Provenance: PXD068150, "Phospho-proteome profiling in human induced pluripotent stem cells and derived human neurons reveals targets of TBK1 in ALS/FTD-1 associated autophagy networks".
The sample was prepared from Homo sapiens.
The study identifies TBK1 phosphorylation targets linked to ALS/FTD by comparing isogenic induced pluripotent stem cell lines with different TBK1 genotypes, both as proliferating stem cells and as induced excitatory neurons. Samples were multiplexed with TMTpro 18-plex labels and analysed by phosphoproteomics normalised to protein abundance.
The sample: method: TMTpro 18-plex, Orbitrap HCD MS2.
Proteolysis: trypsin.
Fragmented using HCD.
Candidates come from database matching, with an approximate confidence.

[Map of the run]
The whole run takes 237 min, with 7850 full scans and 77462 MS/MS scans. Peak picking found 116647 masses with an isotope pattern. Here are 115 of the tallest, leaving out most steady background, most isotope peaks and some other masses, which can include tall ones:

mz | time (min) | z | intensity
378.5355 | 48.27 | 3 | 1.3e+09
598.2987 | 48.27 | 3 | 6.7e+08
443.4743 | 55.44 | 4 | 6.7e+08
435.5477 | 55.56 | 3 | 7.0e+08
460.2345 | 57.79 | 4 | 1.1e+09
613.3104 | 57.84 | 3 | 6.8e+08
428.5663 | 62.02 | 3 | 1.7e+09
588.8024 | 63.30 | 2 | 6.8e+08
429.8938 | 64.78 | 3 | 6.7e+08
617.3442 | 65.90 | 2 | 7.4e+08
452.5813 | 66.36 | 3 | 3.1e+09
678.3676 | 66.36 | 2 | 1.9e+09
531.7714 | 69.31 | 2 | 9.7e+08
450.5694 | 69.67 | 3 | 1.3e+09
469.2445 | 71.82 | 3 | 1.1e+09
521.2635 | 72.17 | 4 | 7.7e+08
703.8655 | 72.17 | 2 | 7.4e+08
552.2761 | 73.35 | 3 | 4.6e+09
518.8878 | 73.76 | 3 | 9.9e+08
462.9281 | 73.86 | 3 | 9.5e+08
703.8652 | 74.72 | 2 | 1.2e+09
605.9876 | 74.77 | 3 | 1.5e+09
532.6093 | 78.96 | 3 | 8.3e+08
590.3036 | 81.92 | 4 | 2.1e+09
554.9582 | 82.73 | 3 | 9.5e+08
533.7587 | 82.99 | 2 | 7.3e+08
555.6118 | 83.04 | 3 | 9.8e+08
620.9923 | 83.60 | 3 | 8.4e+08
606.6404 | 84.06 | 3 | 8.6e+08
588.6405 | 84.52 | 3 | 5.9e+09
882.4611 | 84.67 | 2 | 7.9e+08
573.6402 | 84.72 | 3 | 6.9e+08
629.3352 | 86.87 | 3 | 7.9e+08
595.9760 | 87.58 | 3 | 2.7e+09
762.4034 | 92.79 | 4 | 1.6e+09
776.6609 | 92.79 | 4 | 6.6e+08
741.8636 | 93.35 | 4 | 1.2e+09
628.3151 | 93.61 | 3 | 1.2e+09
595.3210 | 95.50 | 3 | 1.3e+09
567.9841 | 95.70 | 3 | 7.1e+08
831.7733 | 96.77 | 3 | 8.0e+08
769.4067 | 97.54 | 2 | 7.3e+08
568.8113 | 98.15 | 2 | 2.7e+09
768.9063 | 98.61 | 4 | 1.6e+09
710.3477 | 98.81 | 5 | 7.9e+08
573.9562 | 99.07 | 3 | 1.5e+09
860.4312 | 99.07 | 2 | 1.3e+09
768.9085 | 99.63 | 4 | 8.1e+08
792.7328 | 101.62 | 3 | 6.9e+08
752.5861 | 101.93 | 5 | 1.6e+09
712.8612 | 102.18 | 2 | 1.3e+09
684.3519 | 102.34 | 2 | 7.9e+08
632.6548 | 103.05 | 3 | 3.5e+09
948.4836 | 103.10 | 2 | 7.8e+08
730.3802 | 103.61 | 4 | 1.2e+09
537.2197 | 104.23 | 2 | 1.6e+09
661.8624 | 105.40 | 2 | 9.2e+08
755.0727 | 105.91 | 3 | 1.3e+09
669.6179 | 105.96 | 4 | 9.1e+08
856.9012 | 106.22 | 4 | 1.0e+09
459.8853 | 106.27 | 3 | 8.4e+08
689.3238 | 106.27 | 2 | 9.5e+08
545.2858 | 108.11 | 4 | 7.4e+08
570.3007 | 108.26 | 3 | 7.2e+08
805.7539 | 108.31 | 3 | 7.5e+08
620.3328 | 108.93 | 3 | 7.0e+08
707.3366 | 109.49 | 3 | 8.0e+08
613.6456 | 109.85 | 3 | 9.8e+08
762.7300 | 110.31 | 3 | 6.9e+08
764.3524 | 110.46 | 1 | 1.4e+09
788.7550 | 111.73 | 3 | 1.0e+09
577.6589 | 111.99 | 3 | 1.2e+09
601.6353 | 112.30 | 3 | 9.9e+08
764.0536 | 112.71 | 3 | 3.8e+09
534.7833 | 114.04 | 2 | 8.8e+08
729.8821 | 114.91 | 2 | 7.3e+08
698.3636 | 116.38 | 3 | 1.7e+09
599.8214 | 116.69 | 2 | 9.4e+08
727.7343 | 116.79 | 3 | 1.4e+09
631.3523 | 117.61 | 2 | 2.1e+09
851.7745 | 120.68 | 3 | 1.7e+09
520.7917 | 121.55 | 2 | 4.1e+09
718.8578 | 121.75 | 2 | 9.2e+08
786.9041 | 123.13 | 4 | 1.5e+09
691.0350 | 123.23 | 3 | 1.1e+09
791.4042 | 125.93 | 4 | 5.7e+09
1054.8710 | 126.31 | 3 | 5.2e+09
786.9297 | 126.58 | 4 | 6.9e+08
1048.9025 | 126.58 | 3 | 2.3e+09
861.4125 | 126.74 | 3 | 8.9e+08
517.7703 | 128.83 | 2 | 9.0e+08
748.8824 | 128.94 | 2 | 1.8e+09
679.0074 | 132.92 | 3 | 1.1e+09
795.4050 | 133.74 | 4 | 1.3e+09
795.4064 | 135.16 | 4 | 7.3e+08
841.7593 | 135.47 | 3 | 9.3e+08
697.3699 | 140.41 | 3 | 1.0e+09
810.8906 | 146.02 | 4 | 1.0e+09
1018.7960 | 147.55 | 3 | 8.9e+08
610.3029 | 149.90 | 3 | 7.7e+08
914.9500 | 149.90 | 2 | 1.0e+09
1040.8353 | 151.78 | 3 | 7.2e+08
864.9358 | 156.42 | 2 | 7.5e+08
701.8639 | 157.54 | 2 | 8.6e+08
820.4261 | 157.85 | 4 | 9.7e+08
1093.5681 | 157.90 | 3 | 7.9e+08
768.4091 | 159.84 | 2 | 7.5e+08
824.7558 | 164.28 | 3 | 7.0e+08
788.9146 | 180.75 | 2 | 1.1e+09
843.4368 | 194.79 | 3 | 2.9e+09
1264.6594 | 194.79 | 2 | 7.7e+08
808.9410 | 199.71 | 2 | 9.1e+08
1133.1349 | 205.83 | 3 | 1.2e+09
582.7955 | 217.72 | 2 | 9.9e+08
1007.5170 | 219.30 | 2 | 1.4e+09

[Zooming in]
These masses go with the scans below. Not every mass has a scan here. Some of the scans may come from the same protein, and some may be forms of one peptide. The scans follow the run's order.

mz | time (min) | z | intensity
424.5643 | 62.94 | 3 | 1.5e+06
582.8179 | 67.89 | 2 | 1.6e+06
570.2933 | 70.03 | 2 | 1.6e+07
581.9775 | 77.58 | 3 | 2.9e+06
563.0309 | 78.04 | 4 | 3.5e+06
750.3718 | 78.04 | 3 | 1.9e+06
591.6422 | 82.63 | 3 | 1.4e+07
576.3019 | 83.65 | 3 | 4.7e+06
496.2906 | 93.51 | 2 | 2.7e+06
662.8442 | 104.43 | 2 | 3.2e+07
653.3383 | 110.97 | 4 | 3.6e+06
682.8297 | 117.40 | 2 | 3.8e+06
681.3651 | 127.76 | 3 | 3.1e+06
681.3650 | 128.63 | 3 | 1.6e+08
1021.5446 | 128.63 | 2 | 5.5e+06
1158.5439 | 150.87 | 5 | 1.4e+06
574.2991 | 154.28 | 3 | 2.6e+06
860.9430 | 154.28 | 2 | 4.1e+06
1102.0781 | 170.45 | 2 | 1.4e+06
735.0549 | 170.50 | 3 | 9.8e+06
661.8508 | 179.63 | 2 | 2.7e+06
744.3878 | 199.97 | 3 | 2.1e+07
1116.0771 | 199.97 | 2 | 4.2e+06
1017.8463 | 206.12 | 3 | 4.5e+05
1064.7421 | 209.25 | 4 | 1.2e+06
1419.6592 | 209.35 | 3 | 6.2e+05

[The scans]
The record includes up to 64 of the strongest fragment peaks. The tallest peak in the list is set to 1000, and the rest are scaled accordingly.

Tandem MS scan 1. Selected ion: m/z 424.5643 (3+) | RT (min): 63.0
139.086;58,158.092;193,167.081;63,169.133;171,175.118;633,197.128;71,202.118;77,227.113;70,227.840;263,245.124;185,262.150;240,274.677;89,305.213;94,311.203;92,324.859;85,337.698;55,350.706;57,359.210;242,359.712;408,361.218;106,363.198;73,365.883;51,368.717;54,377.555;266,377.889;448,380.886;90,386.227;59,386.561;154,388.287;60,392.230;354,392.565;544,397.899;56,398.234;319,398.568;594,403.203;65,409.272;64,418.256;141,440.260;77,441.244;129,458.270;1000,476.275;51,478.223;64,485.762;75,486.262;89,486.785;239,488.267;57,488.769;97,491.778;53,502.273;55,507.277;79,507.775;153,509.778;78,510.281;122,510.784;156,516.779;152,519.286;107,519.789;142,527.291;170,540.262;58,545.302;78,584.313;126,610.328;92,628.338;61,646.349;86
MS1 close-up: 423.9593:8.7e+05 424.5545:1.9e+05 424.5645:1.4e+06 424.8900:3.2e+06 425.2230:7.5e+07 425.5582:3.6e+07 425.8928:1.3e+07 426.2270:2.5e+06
Sequences that fit: unidentified

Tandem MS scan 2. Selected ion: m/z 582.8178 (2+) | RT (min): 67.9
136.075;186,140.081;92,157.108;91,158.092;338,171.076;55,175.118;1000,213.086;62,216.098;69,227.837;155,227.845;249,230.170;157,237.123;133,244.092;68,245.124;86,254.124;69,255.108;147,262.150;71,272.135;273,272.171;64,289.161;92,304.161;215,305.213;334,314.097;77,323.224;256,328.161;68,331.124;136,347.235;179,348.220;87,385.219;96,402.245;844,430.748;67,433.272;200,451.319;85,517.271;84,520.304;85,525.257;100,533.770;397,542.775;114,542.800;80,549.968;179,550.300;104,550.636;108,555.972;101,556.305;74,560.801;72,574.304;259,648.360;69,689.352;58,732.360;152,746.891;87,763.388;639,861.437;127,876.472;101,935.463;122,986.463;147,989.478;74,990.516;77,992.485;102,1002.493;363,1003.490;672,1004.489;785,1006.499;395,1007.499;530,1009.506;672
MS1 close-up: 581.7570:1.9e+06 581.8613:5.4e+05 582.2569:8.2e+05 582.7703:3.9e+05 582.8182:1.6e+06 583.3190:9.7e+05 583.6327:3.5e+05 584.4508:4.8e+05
Sequences that fit:
#1 (+304.21)-QSQDLNR	0.99
From: Mitochondrial fission regulator 1-like (MTFR1L, Q9H019)
Ion assignments: 175.118 = y1 | 289.161 = y2 | 402.245 = y3 | 517.271 = y4 | 732.360 = y6 | 433.272 = b1 | 520.304 = b2 | 648.360 = b3 | 763.388 = b4 | 876.472 = b5 | 990.516 = b6 | 157.108 = y1-18 | 158.092 = y1-17 | 272.135 = y2-17 | 385.219 = y3-17 | 574.304 = precursor-17^2 | 331.124 = internal-SQD | 305.213 = whole tag

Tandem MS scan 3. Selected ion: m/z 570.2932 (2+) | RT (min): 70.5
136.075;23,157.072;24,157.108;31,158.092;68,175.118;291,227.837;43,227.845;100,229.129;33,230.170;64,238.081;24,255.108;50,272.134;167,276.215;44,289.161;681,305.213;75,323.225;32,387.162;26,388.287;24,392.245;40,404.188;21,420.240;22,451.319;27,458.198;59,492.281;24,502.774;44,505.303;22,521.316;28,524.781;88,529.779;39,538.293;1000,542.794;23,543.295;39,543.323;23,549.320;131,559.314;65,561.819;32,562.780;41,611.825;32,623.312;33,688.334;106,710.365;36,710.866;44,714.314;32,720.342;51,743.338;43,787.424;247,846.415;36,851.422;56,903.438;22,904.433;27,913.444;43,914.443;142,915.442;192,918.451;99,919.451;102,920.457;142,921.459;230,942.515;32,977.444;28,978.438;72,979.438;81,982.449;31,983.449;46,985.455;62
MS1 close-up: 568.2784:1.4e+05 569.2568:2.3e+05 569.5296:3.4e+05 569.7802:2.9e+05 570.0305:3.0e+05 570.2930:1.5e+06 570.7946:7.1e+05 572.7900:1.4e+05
Sequences that fit:
#1 (+304.21)-M(+15.99)GNLDNR	0.99
From: ATP-binding cassette sub-family D member 3 (ABCD3, P28288)
Ion assignments: 175.118 = y1 | 289.161 = y2 | 404.188 = y3 | 688.334 = y6 | 623.312 = b3 | 851.422 = b5 | 157.108 = y1-18 | 158.092 = y1-17 | 272.134 = y2-17 | 387.162 = y3-17 | 559.314 = b3-64 | 787.424 = b5-64 | 538.293 = precursor-64^2 | 305.213 = whole tag

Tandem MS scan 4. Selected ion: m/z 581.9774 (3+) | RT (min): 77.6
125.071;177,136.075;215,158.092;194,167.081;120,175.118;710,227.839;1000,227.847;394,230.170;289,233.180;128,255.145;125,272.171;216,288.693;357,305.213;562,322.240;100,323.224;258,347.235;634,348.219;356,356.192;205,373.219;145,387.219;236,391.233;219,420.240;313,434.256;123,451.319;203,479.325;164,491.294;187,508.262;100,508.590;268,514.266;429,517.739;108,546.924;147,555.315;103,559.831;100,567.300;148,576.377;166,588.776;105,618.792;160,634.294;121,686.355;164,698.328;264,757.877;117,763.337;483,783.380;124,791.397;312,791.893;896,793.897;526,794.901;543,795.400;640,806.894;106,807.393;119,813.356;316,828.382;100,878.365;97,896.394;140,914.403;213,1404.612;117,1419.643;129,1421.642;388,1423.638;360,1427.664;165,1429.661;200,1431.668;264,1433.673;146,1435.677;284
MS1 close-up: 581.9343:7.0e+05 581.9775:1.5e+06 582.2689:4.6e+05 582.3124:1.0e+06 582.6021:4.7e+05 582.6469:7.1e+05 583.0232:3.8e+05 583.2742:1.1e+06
Sequences that fit:
#1 (+304.21)-EK(+304.21)DEC(+57.02)TPTR	0.90
From: U2 snRNP-associated SURP motif-containing protein (U2SURP, O15042)
Ion assignments: 175.118 = y1 | 373.219 = y3 | 634.294 = y5 | 763.337 = y6 | 878.365 = y7 | 434.256 = b1 | 491.294 = b3^2 | 686.355 = b6^2 | 158.092 = y1-17 | 356.192 = y3-17 | 305.213 = whole tag

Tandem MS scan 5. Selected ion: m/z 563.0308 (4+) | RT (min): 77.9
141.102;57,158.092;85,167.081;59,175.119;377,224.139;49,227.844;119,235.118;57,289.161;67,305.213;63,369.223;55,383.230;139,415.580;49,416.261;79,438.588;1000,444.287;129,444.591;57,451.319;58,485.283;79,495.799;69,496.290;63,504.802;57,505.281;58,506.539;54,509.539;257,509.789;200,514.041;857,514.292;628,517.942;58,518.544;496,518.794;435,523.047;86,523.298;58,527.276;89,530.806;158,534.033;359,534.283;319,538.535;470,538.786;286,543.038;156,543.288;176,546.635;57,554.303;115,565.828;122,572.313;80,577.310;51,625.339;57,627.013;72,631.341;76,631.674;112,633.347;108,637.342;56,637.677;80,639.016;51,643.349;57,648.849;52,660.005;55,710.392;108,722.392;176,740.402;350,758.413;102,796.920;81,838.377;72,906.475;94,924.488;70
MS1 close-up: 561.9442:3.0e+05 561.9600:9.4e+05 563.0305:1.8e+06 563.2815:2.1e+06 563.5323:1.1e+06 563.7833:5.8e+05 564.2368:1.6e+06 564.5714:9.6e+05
Sequences that fit:
#1 (+304.21)-RPAQPHRPS(+79.97)PASS(+79.97)LQR	0.85
#2 (+304.21)-RPAQPHRPS(+79.97)PAS(+79.97)SLQR	0.15
Too few site-determining ions to place the modification firmly.
From: SH3 and PX domain-containing protein 2A (SH3PXD2A, Q5TCZ1)
Ion assignments under the best match: 175.119 = y1 | 416.261 = y3 | 838.377 = y7 | 496.290 = b6^2 | 383.230 = b7^3 | 415.580 = b8^3 | 527.276 = b11^3 | 158.092 = y1-17 | 485.283 = y4-98 | 572.313 = y5-98 | 643.349 = y6-98 | 740.402 = y7-98 | 565.828 = b7-17^2 | 538.535 = precursor-98^4 | 305.213 = whole tag | 538.786 = precursor-98^4+i

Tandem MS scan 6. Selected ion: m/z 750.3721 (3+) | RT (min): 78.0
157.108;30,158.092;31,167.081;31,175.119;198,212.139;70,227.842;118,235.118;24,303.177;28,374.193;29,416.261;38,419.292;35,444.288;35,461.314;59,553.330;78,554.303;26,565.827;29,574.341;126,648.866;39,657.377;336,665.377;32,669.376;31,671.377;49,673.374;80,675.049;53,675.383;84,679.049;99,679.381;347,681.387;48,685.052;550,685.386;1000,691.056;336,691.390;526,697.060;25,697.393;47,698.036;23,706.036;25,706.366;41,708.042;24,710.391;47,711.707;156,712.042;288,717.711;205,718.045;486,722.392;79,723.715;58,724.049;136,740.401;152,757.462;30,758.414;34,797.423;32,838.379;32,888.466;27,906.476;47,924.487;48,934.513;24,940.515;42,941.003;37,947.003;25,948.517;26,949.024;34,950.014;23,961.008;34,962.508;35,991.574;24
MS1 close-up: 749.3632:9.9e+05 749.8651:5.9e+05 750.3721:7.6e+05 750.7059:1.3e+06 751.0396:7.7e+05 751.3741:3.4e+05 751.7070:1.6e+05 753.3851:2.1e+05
Same neutral mass as scan 5, in a different charge state and at about the same time. Recurring here: that scan's y1, y3 and y7.
Sequences that fit:
#1 (+304.21)-RPAQPHRPS(+79.97)PASS(+79.97)LQR	0.55
#2 (+304.21)-RPAQPHRPS(+79.97)PAS(+79.97)SLQR	0.40
Too few site-determining ions to place the modification firmly.
From: SH3 and PX domain-containing protein 2A (SH3PXD2A, Q5TCZ1)
Ion assignments under the best match: 175.119 = y1 | 303.177 = y2 | 416.261 = y3 | 838.379 = y7 | 461.314 = b1 | 757.462 = b4 | 991.574 = b6 | 574.341 = b7^2 | 706.366 = b9^2 | 157.108 = y1-18 | 158.092 = y1-17 | 740.401 = y7-98 | 565.827 = b7-17^2 | 657.377 = b9-98^2 | 717.711 = precursor-98^3 | 718.045 = precursor-98^3+i

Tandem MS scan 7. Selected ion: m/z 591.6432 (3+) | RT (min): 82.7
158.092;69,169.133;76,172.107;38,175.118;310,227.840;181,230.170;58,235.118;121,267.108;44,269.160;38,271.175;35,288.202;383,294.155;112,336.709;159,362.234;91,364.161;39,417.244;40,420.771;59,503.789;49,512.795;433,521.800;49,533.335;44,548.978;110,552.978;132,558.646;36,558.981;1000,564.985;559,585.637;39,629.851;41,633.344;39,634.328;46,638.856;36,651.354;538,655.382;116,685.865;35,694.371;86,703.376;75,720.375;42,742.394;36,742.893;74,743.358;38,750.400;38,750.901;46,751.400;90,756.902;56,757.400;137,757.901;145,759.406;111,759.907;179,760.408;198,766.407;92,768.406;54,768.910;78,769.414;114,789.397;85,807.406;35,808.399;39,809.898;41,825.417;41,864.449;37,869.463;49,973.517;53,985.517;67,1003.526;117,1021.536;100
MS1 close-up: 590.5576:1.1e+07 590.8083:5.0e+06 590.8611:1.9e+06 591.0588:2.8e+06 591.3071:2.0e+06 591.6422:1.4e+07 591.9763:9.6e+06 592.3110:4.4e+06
Sequences that fit:
#1 (+304.21)-GPGRPVSS(+79.97)PHELR	0.98
From: Protein SPT2 homolog (SPTY2D1, Q68D10)
Ion assignments: 175.118 = y1 | 288.202 = y2 | 417.244 = y3 | 651.354 = y5 | 362.234 = b1 | 336.709 = b4^2 | 743.358 = b11^2 | 158.092 = y1-17 | 271.175 = y2-17 | 633.344 = y5-18 | 634.328 = y5-17 | 720.375 = y6-98 | 807.406 = y7-98 | 1003.526 = y9-98 | 655.382 = b4-17 | 512.795 = b8-98^2 | 629.851 = b10-98^2 | 694.371 = b11-98^2 | 558.981 = precursor-98^3 | 585.637 = precursor-18^3 | 235.118 = internal-PH | 267.108 = internal-HE | 364.161 = internal-PHE

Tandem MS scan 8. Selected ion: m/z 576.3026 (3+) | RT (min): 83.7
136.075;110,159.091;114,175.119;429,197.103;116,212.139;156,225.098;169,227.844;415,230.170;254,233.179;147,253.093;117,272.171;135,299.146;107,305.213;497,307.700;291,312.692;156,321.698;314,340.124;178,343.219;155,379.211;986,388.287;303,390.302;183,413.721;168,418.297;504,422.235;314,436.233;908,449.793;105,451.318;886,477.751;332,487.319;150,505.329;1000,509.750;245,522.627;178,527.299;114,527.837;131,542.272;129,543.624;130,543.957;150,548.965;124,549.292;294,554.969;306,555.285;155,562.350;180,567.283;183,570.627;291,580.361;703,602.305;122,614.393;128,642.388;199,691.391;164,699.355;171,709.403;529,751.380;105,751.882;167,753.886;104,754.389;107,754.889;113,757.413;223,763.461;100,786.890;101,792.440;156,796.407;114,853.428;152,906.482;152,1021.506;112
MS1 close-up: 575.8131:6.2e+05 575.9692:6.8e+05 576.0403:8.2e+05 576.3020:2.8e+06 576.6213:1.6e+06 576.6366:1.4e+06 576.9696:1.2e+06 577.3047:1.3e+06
Sequences that fit:
#1 (+304.21)-LSHDNM(+15.99)EEK(+304.21)	0.99
From: Serine/threonine-protein phosphatase 1 regulatory subunit 10 (PPP1R10, Q96QC0)
Ion assignments: 451.318 = y1 | 580.361 = y2 | 709.403 = y3 | 418.297 = b1 | 505.329 = b2 | 642.388 = b3 | 321.698 = b3^2 | 757.413 = b4 | 379.211 = b4^2 | 436.233 = b5^2 | 509.750 = b6^2 | 562.350 = y2-18 | 691.391 = y3-18 | 792.440 = y4-64 | 906.482 = y5-64 | 1021.506 = y6-64 | 487.319 = b2-18 | 312.692 = b3-18^2 | 390.302 = a1 | 614.393 = a3 | 554.969 = precursor-64^3 | 570.627 = precursor-17^3 | 197.103 = internal-SH-28 | 225.098 = internal-SH | 253.093 = internal-HD | 340.124 = internal-SHD | 305.213 = whole tag

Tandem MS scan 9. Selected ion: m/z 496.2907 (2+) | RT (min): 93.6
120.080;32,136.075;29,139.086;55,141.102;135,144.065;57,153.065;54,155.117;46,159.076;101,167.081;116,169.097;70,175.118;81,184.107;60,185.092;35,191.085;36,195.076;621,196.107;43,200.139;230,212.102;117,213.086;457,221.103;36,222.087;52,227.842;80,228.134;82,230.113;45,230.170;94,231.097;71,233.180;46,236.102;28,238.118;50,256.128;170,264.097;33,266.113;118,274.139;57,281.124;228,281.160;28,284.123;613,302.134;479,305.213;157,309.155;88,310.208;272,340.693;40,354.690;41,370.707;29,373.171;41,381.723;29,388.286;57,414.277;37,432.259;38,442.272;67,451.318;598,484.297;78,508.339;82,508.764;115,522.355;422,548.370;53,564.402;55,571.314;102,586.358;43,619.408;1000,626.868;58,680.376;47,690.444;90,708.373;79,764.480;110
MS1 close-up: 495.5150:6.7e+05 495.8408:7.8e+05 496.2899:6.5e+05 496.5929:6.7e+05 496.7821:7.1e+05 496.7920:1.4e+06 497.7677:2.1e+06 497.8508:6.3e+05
Sequences that fit:
#1 (+42.01)-TSAAPAK(+304.21)	0.99
From: Tight junction-associated protein 1 (TJAP1, Q5JTD0)
Ion assignments: 451.318 = y1 | 522.355 = y2 | 619.408 = y3 | 690.444 = y4 | 144.065 = b1 | 231.097 = b2 | 302.134 = b3 | 373.171 = b4 | 213.086 = b2-18 | 284.123 = b3-18 | 274.139 = a3 | 141.102 = internal-AP-28 | 159.076 = internal-SA | 169.097 = internal-AP | 212.102 = internal-SAA-18 | 230.113 = internal-SAA | 305.213 = whole tag

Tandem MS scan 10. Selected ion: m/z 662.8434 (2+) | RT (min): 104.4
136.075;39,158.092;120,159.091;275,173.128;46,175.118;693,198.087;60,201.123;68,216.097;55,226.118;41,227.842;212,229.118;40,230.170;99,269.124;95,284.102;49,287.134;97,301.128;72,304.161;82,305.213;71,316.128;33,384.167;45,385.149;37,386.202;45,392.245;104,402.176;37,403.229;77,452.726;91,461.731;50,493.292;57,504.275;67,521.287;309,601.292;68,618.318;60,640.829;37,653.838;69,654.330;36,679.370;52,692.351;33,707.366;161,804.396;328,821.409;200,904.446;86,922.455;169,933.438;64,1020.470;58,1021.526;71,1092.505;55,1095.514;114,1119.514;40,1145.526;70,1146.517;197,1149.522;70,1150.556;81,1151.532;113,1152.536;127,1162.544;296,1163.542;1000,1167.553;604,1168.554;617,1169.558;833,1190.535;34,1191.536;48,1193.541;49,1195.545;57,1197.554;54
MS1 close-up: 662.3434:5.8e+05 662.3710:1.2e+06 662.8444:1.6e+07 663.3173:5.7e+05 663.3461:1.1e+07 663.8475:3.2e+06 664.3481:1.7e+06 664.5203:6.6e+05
Sequences that fit:
#1 (+304.21)-SEWNTVER	0.99
From: Pescadillo homolog (PES1, O00541)
Ion assignments: 175.118 = y1 | 304.161 = y2 | 403.229 = y3 | 504.275 = y4 | 618.318 = y5 | 804.396 = y6 | 933.438 = y7 | 392.245 = b1 | 521.287 = b2 | 707.366 = b3 | 821.409 = b4 | 922.455 = b5 | 1021.526 = b6 | 1150.556 = b7 | 158.092 = y1-17 | 287.134 = y2-17 | 386.202 = y3-17 | 601.292 = y5-17 | 904.446 = b5-18 | 493.292 = a2 | 679.370 = a3 | 653.838 = precursor-18^2 | 654.330 = precursor-17^2 | 384.167 = internal-WNT-18 | 402.176 = internal-WNT | 159.091 = imm(W) | 305.213 = whole tag

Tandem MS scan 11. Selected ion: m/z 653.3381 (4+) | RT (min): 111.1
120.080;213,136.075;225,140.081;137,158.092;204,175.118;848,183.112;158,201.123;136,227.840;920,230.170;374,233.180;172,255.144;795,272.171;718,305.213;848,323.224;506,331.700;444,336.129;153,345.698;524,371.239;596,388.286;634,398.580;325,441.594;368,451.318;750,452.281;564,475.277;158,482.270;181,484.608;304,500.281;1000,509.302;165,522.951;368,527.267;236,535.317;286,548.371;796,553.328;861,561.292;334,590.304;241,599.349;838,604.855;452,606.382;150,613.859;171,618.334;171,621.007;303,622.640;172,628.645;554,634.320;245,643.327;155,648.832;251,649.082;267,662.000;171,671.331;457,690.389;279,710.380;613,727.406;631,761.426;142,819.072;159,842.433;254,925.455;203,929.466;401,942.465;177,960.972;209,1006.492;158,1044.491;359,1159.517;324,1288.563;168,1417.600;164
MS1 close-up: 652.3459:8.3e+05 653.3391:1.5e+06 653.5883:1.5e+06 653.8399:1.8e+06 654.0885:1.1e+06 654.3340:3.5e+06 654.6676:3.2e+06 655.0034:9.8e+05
Sequences that fit:
#1 (+304.21)-FTHAK(+304.21)EEDDSDQVEVPR	0.99
From: G patch domain-containing protein 1 (GPATCH1, Q9BRR8)
Ion assignments: 175.118 = y1 | 272.171 = y2 | 371.239 = y3 | 500.281 = y4 | 599.349 = y5 | 727.406 = y6 | 842.433 = y7 | 929.466 = y8 | 1044.491 = y9 | 1159.517 = y10 | 1288.563 = y11 | 1417.600 = y12 | 925.455 = y13^2 | 960.972 = y14^2 | 452.281 = b1 | 553.328 = b2 | 690.389 = b3 | 345.698 = b3^2 | 761.426 = b4 | 398.580 = b5^3 | 441.594 = b6^3 | 484.608 = b7^3 | 522.951 = b8^3 | 561.292 = b9^3 | 590.304 = b10^3 | 942.465 = b11^2 | 628.645 = b11^3 | 1006.492 = b12^2 | 671.331 = b12^3 | 158.092 = y1-17 | 255.144 = y2-17 | 482.270 = y4-18 | 710.380 = y6-17 | 535.317 = b2-18 | 648.832 = precursor-18^4 | 649.082 = precursor-17^4 | 120.080 = imm(F) | 305.213 = whole tag

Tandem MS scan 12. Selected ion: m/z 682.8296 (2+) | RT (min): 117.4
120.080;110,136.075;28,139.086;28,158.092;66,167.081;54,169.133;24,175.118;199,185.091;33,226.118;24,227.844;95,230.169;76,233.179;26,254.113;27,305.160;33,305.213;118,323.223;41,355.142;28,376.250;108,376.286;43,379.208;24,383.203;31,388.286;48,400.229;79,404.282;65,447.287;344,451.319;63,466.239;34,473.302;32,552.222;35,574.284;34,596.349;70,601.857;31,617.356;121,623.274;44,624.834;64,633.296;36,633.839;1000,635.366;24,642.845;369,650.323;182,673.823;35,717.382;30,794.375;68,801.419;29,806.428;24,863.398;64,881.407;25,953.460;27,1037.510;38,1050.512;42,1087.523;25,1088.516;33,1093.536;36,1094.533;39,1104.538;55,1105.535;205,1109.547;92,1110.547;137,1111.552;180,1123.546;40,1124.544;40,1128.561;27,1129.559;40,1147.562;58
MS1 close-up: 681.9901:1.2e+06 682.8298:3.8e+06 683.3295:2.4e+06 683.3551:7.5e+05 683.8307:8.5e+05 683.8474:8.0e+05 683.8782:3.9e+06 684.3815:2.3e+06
Sequences that fit:
#1 (+304.21)-VS(+79.97)GSPSSGFR	0.90
#2 (+304.21)-VSGS(+79.97)PSSGFR	0.10
Too few site-determining ions to place the modification firmly.
From: Neurofilament medium polypeptide (NEFM, P07197)
Ion assignments under the best match: 175.118 = y1 | 379.208 = y3 | 466.239 = y4 | 650.323 = y6 | 794.375 = y8 | 404.282 = b1 | 158.092 = y1-17 | 305.160 = y2-17 | 633.296 = y6-17 | 863.398 = y9-98 | 473.302 = b2-98 | 617.356 = b4-98 | 881.407 = b6-18 | 376.286 = a1 | 633.839 = precursor-98^2 | 673.823 = precursor-18^2 | 167.081 = internal-SP-18 | 185.091 = internal-SP | 120.080 = imm(F) | 305.213 = whole tag

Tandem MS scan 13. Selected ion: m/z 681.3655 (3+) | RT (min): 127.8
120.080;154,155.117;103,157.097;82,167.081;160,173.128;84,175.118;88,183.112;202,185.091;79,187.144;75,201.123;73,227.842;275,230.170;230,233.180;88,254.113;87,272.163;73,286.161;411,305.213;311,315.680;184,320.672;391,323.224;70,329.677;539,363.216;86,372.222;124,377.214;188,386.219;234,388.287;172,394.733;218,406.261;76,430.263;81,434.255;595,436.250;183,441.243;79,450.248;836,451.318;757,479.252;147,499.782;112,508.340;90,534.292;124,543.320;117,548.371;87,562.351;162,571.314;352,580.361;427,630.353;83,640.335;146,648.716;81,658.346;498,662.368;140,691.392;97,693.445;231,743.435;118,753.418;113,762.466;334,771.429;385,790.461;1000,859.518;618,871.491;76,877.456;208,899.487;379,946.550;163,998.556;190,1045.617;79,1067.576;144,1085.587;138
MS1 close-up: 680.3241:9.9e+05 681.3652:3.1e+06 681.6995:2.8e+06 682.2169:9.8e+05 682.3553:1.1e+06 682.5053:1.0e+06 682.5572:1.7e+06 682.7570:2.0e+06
Sequences that fit:
#1 (+304.21)-EHSLQVSPS(+79.97)LEK(+304.21)	0.99
From: Kinesin-like protein KIF20A (KIF20A, O95235)
Ion assignments: 451.318 = y1 | 580.361 = y2 | 693.445 = y3 | 479.252 = y5^2 | 434.255 = b1 | 571.314 = b2 | 286.161 = b2^2 | 658.346 = b3 | 329.677 = b3^2 | 771.429 = b4 | 386.219 = b4^2 | 899.487 = b5 | 450.248 = b5^2 | 998.556 = b6 | 499.782 = b6^2 | 1085.587 = b7 | 562.351 = y2-18 | 762.466 = y4-98 | 859.518 = y5-98 | 430.263 = y5-98^2 | 946.550 = y6-98 | 1045.617 = y7-98 | 640.335 = b3-18 | 320.672 = b3-18^2 | 753.418 = b4-18 | 377.214 = b4-18^2 | 441.243 = b5-18^2 | 1067.576 = b7-18 | 534.292 = b7-18^2 | 406.261 = a1 | 543.320 = a2 | 630.353 = a3 | 743.435 = a4 | 871.491 = a5 | 157.097 = internal-SP-28 | 167.081 = internal-SP-18 | 173.128 = internal-SL-28 | 183.112 = internal-SL-18 | 185.091 = internal-SP | 201.123 = internal-SL | 305.213 = whole tag

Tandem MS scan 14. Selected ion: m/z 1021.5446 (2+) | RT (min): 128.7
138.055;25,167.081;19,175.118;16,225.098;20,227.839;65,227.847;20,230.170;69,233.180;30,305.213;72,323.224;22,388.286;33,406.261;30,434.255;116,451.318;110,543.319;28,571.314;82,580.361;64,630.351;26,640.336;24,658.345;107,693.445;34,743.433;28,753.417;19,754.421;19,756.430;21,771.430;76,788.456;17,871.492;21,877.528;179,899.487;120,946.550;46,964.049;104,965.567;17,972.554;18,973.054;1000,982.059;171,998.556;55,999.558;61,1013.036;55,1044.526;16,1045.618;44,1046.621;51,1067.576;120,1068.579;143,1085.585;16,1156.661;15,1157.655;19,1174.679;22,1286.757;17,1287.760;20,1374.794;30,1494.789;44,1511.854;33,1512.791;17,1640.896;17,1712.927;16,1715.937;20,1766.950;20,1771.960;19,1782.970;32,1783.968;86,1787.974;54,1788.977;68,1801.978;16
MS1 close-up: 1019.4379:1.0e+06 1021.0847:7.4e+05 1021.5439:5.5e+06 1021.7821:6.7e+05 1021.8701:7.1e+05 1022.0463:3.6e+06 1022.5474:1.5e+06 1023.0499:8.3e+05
Same neutral mass as scan 13, in a different charge state. A modification may sit on another residue here, which would move the fragments between the two sites. Recurring here: scan 13's b2, b3, b4, b5, b6, y1, y2 and y3.
Sequences that fit:
#1 (+304.21)-EHSLQVS(+79.97)PSLEK(+304.21)	0.98
From: Kinesin-like protein KIF20A (KIF20A, O95235)
Ion assignments: 451.318 = y1 | 580.361 = y2 | 693.445 = y3 | 877.528 = y5 | 1044.526 = y6 | 434.255 = b1 | 571.314 = b2 | 658.345 = b3 | 771.430 = b4 | 899.487 = b5 | 998.556 = b6 | 946.550 = y6-98 | 1045.618 = y7-98 | 1286.757 = y9-98 | 640.336 = b3-18 | 753.417 = b4-18 | 1067.576 = b7-98 | 406.261 = a1 | 543.319 = a2 | 630.351 = a3 | 743.433 = a4 | 871.492 = a5 | 972.554 = precursor-98^2 | 1013.036 = precursor-17^2 | 305.213 = whole tag | 999.558 = b6+i | 1046.621 = y7-98+i | 1068.579 = b7-98+i | 1287.760 = y9-98+i

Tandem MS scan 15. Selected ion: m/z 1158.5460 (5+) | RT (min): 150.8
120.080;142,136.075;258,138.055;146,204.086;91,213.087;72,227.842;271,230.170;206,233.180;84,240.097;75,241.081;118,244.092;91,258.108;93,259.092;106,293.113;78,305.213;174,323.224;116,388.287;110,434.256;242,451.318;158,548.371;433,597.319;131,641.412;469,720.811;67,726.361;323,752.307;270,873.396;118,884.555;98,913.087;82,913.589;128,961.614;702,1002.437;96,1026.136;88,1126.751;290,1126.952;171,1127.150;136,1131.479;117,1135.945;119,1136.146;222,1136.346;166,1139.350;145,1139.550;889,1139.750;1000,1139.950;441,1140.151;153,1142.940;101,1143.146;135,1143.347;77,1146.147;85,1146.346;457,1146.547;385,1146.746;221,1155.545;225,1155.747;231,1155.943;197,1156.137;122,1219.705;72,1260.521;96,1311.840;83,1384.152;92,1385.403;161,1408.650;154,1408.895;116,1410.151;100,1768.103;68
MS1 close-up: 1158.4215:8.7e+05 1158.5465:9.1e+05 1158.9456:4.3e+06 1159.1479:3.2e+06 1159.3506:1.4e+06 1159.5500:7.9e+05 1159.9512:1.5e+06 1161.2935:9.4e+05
Sequences that fit:
#1 (+304.21)-EYEM(+15.99)EEENEFLEYNHAES(+79.97)EQEYEEEQEPPK(+304.21)VESK(+304.21)PK(+304.21)	0.50
#2 (+304.21)-EYEM(+15.99)EEENEFLEYNHAESEQEY(+79.97)EEEQEPPK(+304.21)VESK(+304.21)PK(+304.21)	0.20
#3 (+304.21)-EYEM(+15.99)EEENEFLEY(+79.97)NHAESEQEYEEEQEPPK(+304.21)VESK(+304.21)PK(+304.21)	0.20
Too few site-determining ions to place the modification firmly.
From: Protein SPT2 homolog (SPTY2D1, Q68D10)
Ion assignments under the best match: 451.318 = y1 | 548.371 = y2 | 913.087 = y8^2 | 961.614 = y9^2 | 641.412 = y9^3 | 1026.136 = y10^2 | 434.256 = b1 | 597.319 = b2 | 726.361 = b3 | 873.396 = b4 | 1002.437 = b5 | 1131.479 = b6 | 1260.521 = b7 | 120.080 = imm(F) | 136.075 = imm(Y) | 305.213 = whole tag | 913.589 = y8^2+i

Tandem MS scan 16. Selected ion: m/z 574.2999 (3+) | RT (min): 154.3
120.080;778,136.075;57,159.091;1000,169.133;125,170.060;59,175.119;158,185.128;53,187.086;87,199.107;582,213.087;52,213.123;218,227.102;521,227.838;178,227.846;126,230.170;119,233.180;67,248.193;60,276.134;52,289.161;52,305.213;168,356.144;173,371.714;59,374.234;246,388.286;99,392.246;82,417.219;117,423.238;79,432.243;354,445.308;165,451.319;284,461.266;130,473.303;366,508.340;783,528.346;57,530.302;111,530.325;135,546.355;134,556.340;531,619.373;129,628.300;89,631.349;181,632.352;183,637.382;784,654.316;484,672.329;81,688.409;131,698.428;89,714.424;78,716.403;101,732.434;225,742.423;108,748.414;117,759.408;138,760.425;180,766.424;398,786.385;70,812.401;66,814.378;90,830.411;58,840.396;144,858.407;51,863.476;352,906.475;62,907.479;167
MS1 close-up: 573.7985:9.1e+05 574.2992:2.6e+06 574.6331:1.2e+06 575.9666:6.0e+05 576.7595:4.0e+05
Sequences that fit:
#1 (+304.21)-S(+79.97)VTWPEEGK(+304.21)	0.98
From: Serine/threonine-protein phosphatase 1 regulatory subunit 10 (PPP1R10, Q96QC0)
Ion assignments: 451.319 = y1 | 508.340 = y2 | 637.382 = y3 | 766.424 = y4 | 863.476 = y5 | 432.243 = y5^2 | 672.329 = b3 | 858.407 = b4 | 619.373 = y3-18 | 748.414 = y4-18 | 423.238 = y5-18^2 | 473.303 = b2-98 | 654.316 = b3-18 | 760.425 = b4-98 | 840.396 = b4-18 | 830.411 = a4 | 199.107 = internal-PE-28 | 227.102 = internal-PE | 356.144 = internal-PEE | 159.091 = imm(W) | 305.213 = whole tag

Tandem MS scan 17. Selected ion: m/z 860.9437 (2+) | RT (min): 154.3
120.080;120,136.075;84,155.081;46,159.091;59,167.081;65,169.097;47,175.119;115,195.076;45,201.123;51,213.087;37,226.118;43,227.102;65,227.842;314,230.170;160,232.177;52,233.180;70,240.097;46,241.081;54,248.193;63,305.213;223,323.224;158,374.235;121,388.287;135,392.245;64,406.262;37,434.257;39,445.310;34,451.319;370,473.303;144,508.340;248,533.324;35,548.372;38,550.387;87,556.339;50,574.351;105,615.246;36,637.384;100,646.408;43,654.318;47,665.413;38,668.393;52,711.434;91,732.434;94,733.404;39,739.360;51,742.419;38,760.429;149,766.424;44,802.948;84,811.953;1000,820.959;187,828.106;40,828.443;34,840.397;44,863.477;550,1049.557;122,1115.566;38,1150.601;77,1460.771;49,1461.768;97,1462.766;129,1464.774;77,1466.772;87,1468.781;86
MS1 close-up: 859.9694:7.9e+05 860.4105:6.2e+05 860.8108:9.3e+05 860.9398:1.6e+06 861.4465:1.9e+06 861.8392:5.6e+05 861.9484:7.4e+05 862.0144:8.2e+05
The same neutral mass as scan 16, in a different charge state and at about the same time. Recurring here: scan 16's y1, y2, y3, y4 and y5.
Sequences that fit:
#1 (+304.21)-S(+79.97)VTWPEEGK(+304.21)	0.99
From: Serine/threonine-protein phosphatase 1 regulatory subunit 10 (PPP1R10, Q96QC0)
Ion assignments: 451.319 = y1 | 508.340 = y2 | 637.384 = y3 | 766.424 = y4 | 863.477 = y5 | 1049.557 = y6 | 1150.601 = y7 | 473.303 = b2-98 | 574.351 = b3-98 | 654.318 = b3-18 | 760.429 = b4-98 | 840.397 = b4-18 | 1115.566 = b7-98 | 811.953 = precursor-98^2 | 201.123 = internal-VT | 227.102 = internal-PE | 159.091 = imm(W) | 305.213 = whole tag

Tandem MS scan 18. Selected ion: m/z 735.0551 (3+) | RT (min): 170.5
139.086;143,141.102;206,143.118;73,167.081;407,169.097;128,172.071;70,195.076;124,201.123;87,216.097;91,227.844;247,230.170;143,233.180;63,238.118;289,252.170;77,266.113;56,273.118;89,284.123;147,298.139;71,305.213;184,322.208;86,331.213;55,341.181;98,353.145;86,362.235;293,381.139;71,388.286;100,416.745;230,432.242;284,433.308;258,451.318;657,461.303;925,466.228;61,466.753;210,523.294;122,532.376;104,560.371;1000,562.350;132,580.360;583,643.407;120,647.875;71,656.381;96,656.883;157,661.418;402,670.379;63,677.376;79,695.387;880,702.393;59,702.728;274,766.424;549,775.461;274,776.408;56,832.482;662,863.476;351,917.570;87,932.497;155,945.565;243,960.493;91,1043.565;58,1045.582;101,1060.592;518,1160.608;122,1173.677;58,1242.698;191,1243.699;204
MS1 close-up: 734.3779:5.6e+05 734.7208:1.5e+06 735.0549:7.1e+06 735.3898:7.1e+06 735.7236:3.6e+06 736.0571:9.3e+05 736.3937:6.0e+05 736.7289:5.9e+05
Sequences that fit:
#1 (+304.21)-GVVTNGLDLS(+79.97)PADEK(+304.21)	0.99
From: Neurofilament medium polypeptide (NEFM, P07197)
Ion assignments: 451.318 = y1 | 580.360 = y2 | 695.387 = y3 | 766.424 = y4 | 863.476 = y5 | 432.242 = y5^2 | 362.235 = b1 | 461.303 = b2 | 560.371 = b3 | 661.418 = b4 | 775.461 = b5 | 832.482 = b6 | 945.565 = b7 | 1060.592 = b8 | 1173.677 = b9 | 562.350 = y2-18 | 677.376 = y3-18 | 932.497 = y6-98 | 466.753 = y6-98^2 | 1045.582 = y7-98 | 523.294 = y7-98^2 | 1160.608 = y8-98 | 643.407 = b4-18 | 1043.565 = b8-17 | 1242.698 = b10-98 | 433.308 = a2 | 532.376 = a3 | 917.570 = a7 | 702.393 = precursor-98^3 | 141.102 = internal-PA-28 | 169.097 = internal-PA | 172.071 = internal-NG | 201.123 = internal-VT | 216.097 = internal-TN | 273.118 = internal-TNG | 284.123 = internal-PAD | 305.213 = whole tag | 1243.699 = b10-98+i

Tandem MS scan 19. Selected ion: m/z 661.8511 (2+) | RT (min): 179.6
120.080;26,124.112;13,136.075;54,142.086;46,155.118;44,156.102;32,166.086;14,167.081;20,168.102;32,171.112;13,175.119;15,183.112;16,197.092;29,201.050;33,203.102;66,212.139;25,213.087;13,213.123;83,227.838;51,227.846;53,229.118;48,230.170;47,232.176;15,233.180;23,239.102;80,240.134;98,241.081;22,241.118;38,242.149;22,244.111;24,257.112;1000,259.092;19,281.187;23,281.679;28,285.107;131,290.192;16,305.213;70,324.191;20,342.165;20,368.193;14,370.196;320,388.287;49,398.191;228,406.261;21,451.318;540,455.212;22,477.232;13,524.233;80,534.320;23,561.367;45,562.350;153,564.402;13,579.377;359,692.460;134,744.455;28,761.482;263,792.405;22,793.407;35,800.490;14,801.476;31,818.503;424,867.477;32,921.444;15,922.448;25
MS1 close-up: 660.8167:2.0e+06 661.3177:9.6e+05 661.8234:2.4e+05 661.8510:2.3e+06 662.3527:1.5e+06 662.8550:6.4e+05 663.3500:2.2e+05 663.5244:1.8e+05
Sequences that fit: no peptide assigned

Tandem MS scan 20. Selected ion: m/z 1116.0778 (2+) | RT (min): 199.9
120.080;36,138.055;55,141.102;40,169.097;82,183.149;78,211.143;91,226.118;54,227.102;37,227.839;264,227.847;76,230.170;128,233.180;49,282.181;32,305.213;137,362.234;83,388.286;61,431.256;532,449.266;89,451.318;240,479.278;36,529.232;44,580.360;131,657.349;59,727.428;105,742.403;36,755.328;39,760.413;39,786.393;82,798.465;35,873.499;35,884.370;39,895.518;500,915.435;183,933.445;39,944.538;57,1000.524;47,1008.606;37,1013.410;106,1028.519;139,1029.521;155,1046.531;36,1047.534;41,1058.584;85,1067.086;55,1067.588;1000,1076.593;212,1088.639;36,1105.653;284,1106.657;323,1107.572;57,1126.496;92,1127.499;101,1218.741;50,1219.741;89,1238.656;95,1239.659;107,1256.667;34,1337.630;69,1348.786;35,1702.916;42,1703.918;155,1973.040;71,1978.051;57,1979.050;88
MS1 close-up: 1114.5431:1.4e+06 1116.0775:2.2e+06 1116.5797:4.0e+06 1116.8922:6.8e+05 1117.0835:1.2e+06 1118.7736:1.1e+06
Sequences that fit:
#1 (+304.21)-GS(+79.97)PEEELPLPAFEK(+304.21)	0.99
From: Tight junction-associated protein 1 (TJAP1, Q5JTD0)
Ion assignments: 451.318 = y1 | 580.360 = y2 | 727.428 = y3 | 798.465 = y4 | 895.518 = y5 | 1008.606 = y6 | 1105.653 = y7 | 1218.741 = y8 | 1702.916 = y12 | 362.234 = b1 | 529.232 = b2 | 755.328 = b4 | 884.370 = b5 | 1013.410 = b6 | 1126.496 = b7 | 431.256 = b2-98 | 657.349 = b4-98 | 786.393 = b5-98 | 915.435 = b6-98 | 1028.519 = b7-98 | 1238.656 = b9-98 | 1067.086 = precursor-98^2 | 141.102 = internal-PA-28 | 169.097 = internal-PA | 183.149 = internal-LP-28 | 211.143 = internal-LP | 227.102 = internal-PE | 282.181 = internal-LPA | 120.080 = imm(F) | 305.213 = whole tag | 1029.521 = b7-98+i | 1106.657 = y7+i | 1127.499 = b7+i | 1239.659 = b9-98+i

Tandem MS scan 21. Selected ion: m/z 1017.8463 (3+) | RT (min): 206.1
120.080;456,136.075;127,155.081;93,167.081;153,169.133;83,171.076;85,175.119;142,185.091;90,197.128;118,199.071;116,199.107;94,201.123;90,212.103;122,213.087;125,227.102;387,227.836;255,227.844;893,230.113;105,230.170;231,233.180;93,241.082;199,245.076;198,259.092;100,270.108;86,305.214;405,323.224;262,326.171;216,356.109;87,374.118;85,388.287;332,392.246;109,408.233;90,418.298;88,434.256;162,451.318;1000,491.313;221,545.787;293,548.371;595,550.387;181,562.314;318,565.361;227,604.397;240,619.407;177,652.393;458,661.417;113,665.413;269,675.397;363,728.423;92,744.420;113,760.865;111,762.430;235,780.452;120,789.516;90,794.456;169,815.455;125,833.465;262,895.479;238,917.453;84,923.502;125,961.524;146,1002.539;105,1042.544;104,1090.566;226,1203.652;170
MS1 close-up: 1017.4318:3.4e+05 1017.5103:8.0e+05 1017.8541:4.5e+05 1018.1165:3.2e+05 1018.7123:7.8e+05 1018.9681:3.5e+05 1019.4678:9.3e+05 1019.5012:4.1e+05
Sequences that fit:
#1 (+304.21)-SVLGPEDFM(+15.99)DEEDLSEFGIAPK(+304.21) via the M+2 peak	0.90
From: G patch domain-containing protein 1 (GPATCH1, Q9BRR8)
Ion assignments: 451.318 = y1 | 548.371 = y2 | 619.407 = y3 | 789.516 = y5 | 392.246 = b1 | 491.313 = b2 | 604.397 = b3 | 661.417 = b4 | 1002.539 = b7 | 356.109 = internal-DEE-18 | 374.118 = internal-DEE | 120.080 = imm(F) | 305.214 = whole tag

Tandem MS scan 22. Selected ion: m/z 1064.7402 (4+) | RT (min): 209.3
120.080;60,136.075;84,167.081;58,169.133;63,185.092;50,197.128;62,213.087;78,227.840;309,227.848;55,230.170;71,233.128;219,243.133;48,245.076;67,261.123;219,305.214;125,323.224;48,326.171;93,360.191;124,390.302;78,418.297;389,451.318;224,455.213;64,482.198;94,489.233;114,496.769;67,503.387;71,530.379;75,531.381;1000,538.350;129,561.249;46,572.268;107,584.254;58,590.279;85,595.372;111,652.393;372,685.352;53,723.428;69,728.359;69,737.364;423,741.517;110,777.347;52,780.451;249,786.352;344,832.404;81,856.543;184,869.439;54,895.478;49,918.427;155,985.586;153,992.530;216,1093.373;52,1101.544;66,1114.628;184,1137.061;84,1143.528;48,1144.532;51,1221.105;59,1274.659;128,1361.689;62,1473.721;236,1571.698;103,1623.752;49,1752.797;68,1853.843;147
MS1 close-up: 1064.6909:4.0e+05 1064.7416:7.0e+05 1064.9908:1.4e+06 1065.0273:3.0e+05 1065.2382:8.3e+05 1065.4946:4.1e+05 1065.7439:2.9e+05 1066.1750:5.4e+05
Sequences that fit:
#1 (+304.21)-LIPLDEEC(+57.02)SM(+15.99)DETPYVETLEPGGSGGS(+79.97)PDGAGGSK(+304.21)	0.75
#2 (+304.21)-LIPLDEEC(+57.02)SM(+15.99)DETPYVETLEPGGS(+79.97)GGSPDGAGGSK(+304.21)	0.25
Too few site-determining ions to place the modification firmly.
From: Serine/threonine-protein phosphatase 1 regulatory subunit 10 (PPP1R10, Q96QC0)
Ion assignments under the best match: 451.318 = y1 | 538.350 = y2 | 595.372 = y3 | 652.393 = y4 | 723.428 = y5 | 780.451 = y6 | 895.478 = y7 | 992.530 = y8 | 496.769 = y8^2 | 1571.698 = y15 | 786.352 = y15^2 | 418.297 = b1 | 531.381 = b2 | 741.517 = b4 | 856.543 = b5 | 985.586 = b6 | 1114.628 = b7 | 1274.659 = b8 | 1361.689 = b9 | 1623.752 = b11 | 1752.797 = b12 | 1853.843 = b13 | 1473.721 = y15-98 | 737.364 = y15-98^2 | 777.347 = y15-18^2 | 390.302 = a1 | 503.387 = a2 | 185.092 = internal-PD-28 | 213.087 = internal-PD | 233.128 = internal-PY-28 | 243.133 = internal-LE | 245.076 = internal-DE | 261.123 = internal-PY | 326.171 = internal-PLD | 360.191 = internal-PYV | 455.213 = internal-PLDE | 489.233 = internal-PYVE | 584.254 = internal-PLDEE | 590.279 = internal-PYVET | 136.075 = imm(Y) | 305.214 = whole tag

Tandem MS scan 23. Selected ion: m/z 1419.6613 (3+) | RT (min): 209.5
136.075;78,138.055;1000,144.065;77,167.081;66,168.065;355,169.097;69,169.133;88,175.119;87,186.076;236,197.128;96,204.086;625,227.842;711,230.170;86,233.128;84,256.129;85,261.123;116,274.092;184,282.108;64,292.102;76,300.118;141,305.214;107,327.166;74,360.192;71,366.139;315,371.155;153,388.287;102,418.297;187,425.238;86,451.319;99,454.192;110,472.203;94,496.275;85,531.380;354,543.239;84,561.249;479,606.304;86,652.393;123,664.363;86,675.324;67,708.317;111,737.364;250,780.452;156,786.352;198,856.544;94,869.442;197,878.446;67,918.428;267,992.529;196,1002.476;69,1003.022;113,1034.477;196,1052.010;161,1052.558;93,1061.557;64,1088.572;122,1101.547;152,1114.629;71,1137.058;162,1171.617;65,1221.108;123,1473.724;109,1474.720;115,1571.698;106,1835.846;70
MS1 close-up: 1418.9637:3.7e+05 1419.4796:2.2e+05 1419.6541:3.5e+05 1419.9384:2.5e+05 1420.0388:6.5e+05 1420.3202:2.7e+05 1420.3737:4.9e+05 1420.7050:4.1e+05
Sequences that fit:
#1 (+304.21)-LIPLDEEC(+57.02)SM(+15.99)DETPYVETLEPGGSGGS(+79.97)PDGAGGSK(+304.21) via the M+1 peak	0.85
From: Serine/threonine-protein phosphatase 1 regulatory subunit 10 (PPP1R10, Q96QC0)
Ion assignments: 451.319 = y1 | 652.393 = y4 | 780.452 = y6 | 992.529 = y8 | 1571.698 = y15 | 786.352 = y15^2 | 418.297 = b1 | 531.380 = b2 | 856.544 = b5 | 1114.629 = b7 | 878.446 = y7-17 | 1061.557 = y9-98 | 1473.724 = y15-98 | 737.364 = y15-98^2 | 1835.846 = b13-18 | 360.192 = internal-PYV | 136.075 = imm(Y) | 305.214 = whole tag | 1474.720 = y15-98+i

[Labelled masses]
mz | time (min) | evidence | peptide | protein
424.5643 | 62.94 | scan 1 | no label | -
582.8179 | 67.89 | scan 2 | (+304.21)-QSQDLNR | MTFR1L
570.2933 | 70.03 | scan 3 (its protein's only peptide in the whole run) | (+304.21)-M(+15.99)GNLDNR | ABCD3 (rests on one peptide)
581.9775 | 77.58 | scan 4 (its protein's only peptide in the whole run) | (+304.21)-EK(+304.21)DEC(+57.02)TPTR | U2SURP (rests on one peptide)
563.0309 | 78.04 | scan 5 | (+304.21)-RPAQPHRPS(+79.97)PASS(+79.97)LQR (site uncertain) | SH3PXD2A
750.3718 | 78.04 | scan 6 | (+304.21)-RPAQPHRPS(+79.97)PASS(+79.97)LQR (site uncertain) | SH3PXD2A
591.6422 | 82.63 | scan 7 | (+304.21)-GPGRPVSS(+79.97)PHELR | SPTY2D1
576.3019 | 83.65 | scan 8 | (+304.21)-LSHDNM(+15.99)EEK(+304.21) | PPP1R10
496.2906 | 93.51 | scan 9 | (+42.01)-TSAAPAK(+304.21) | TJAP1
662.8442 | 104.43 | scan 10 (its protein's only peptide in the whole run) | (+304.21)-SEWNTVER | PES1 (rests on one peptide)
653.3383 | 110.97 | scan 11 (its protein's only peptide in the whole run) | (+304.21)-FTHAK(+304.21)EEDDSDQVEVPR | GPATCH1 (rests on one peptide)
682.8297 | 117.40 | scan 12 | (+304.21)-VS(+79.97)GSPSSGFR (site uncertain) | NEFM
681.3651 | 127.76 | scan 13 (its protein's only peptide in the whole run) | (+304.21)-EHSLQVSPS(+79.97)LEK(+304.21) | KIF20A (rests on one peptide)
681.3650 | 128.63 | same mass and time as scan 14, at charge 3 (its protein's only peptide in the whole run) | (+304.21)-EHSLQVS(+79.97)PSLEK(+304.21) | KIF20A (rests on one peptide)
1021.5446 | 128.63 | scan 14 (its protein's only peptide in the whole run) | (+304.21)-EHSLQVS(+79.97)PSLEK(+304.21) | KIF20A (rests on one peptide)
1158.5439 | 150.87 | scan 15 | (+304.21)-EYEM(+15.99)EEENEFLEYNHAES(+79.97)EQEYEEEQEPPK(+304.21)VESK(+304.21)PK(+304.21) (site uncertain) | SPTY2D1
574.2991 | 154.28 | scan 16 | (+304.21)-S(+79.97)VTWPEEGK(+304.21) | PPP1R10
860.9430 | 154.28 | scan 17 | (+304.21)-S(+79.97)VTWPEEGK(+304.21) | PPP1R10
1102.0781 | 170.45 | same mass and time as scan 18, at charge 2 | (+304.21)-GVVTNGLDLS(+79.97)PADEK(+304.21) | NEFM
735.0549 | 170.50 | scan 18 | (+304.21)-GVVTNGLDLS(+79.97)PADEK(+304.21) | NEFM
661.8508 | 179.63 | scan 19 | no label | -
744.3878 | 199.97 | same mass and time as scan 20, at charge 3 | (+304.21)-GS(+79.97)PEEELPLPAFEK(+304.21) | TJAP1
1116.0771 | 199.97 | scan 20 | (+304.21)-GS(+79.97)PEEELPLPAFEK(+304.21) | TJAP1
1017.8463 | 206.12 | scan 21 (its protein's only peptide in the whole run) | (+304.21)-SVLGPEDFM(+15.99)DEEDLSEFGIAPK(+304.21) via the M+2 peak | GPATCH1 (rests on one peptide)
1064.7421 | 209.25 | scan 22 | (+304.21)-LIPLDEEC(+57.02)SM(+15.99)DETPYVETLEPGGSGGS(+79.97)PDGAGGSK(+304.21) (site uncertain) | PPP1R10
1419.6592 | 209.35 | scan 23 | (+304.21)-LIPLDEEC(+57.02)SM(+15.99)DETPYVETLEPGGSGGS(+79.97)PDGAGGSK(+304.21) via the M+1 peak | PPP1R10

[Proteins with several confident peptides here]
- Scans 7 and 15: 2 peptides of Protein SPT2 homolog (SPTY2D1, Q68D10). These scans cover residues 122-157 and 464-476 of its 685 residues.
- Scans 8, 16, 17, 22 and 23: 3 peptides of Serine/threonine-protein phosphatase 1 regulatory subunit 10 (PPP1R10, Q96QC0). These scans cover residues 398-406, 450-458 and 519-553 of its 940 residues.
- Scans 9 and 20: 2 peptides of Tight junction-associated protein 1 (TJAP1, Q5JTD0). These scans cover residues 2-8 and 299-312 of its 557 residues.
- Scans 11 and 21: 2 peptides of G patch domain-containing protein 1 (GPATCH1, Q9BRR8). These scans cover residues 87-108 and 569-585 of its 931 residues.
- Scans 12 and 18: 2 peptides of Neurofilament medium polypeptide (NEFM, P07197). These scans cover residues 27-36 and 828-842 of its 916 residues.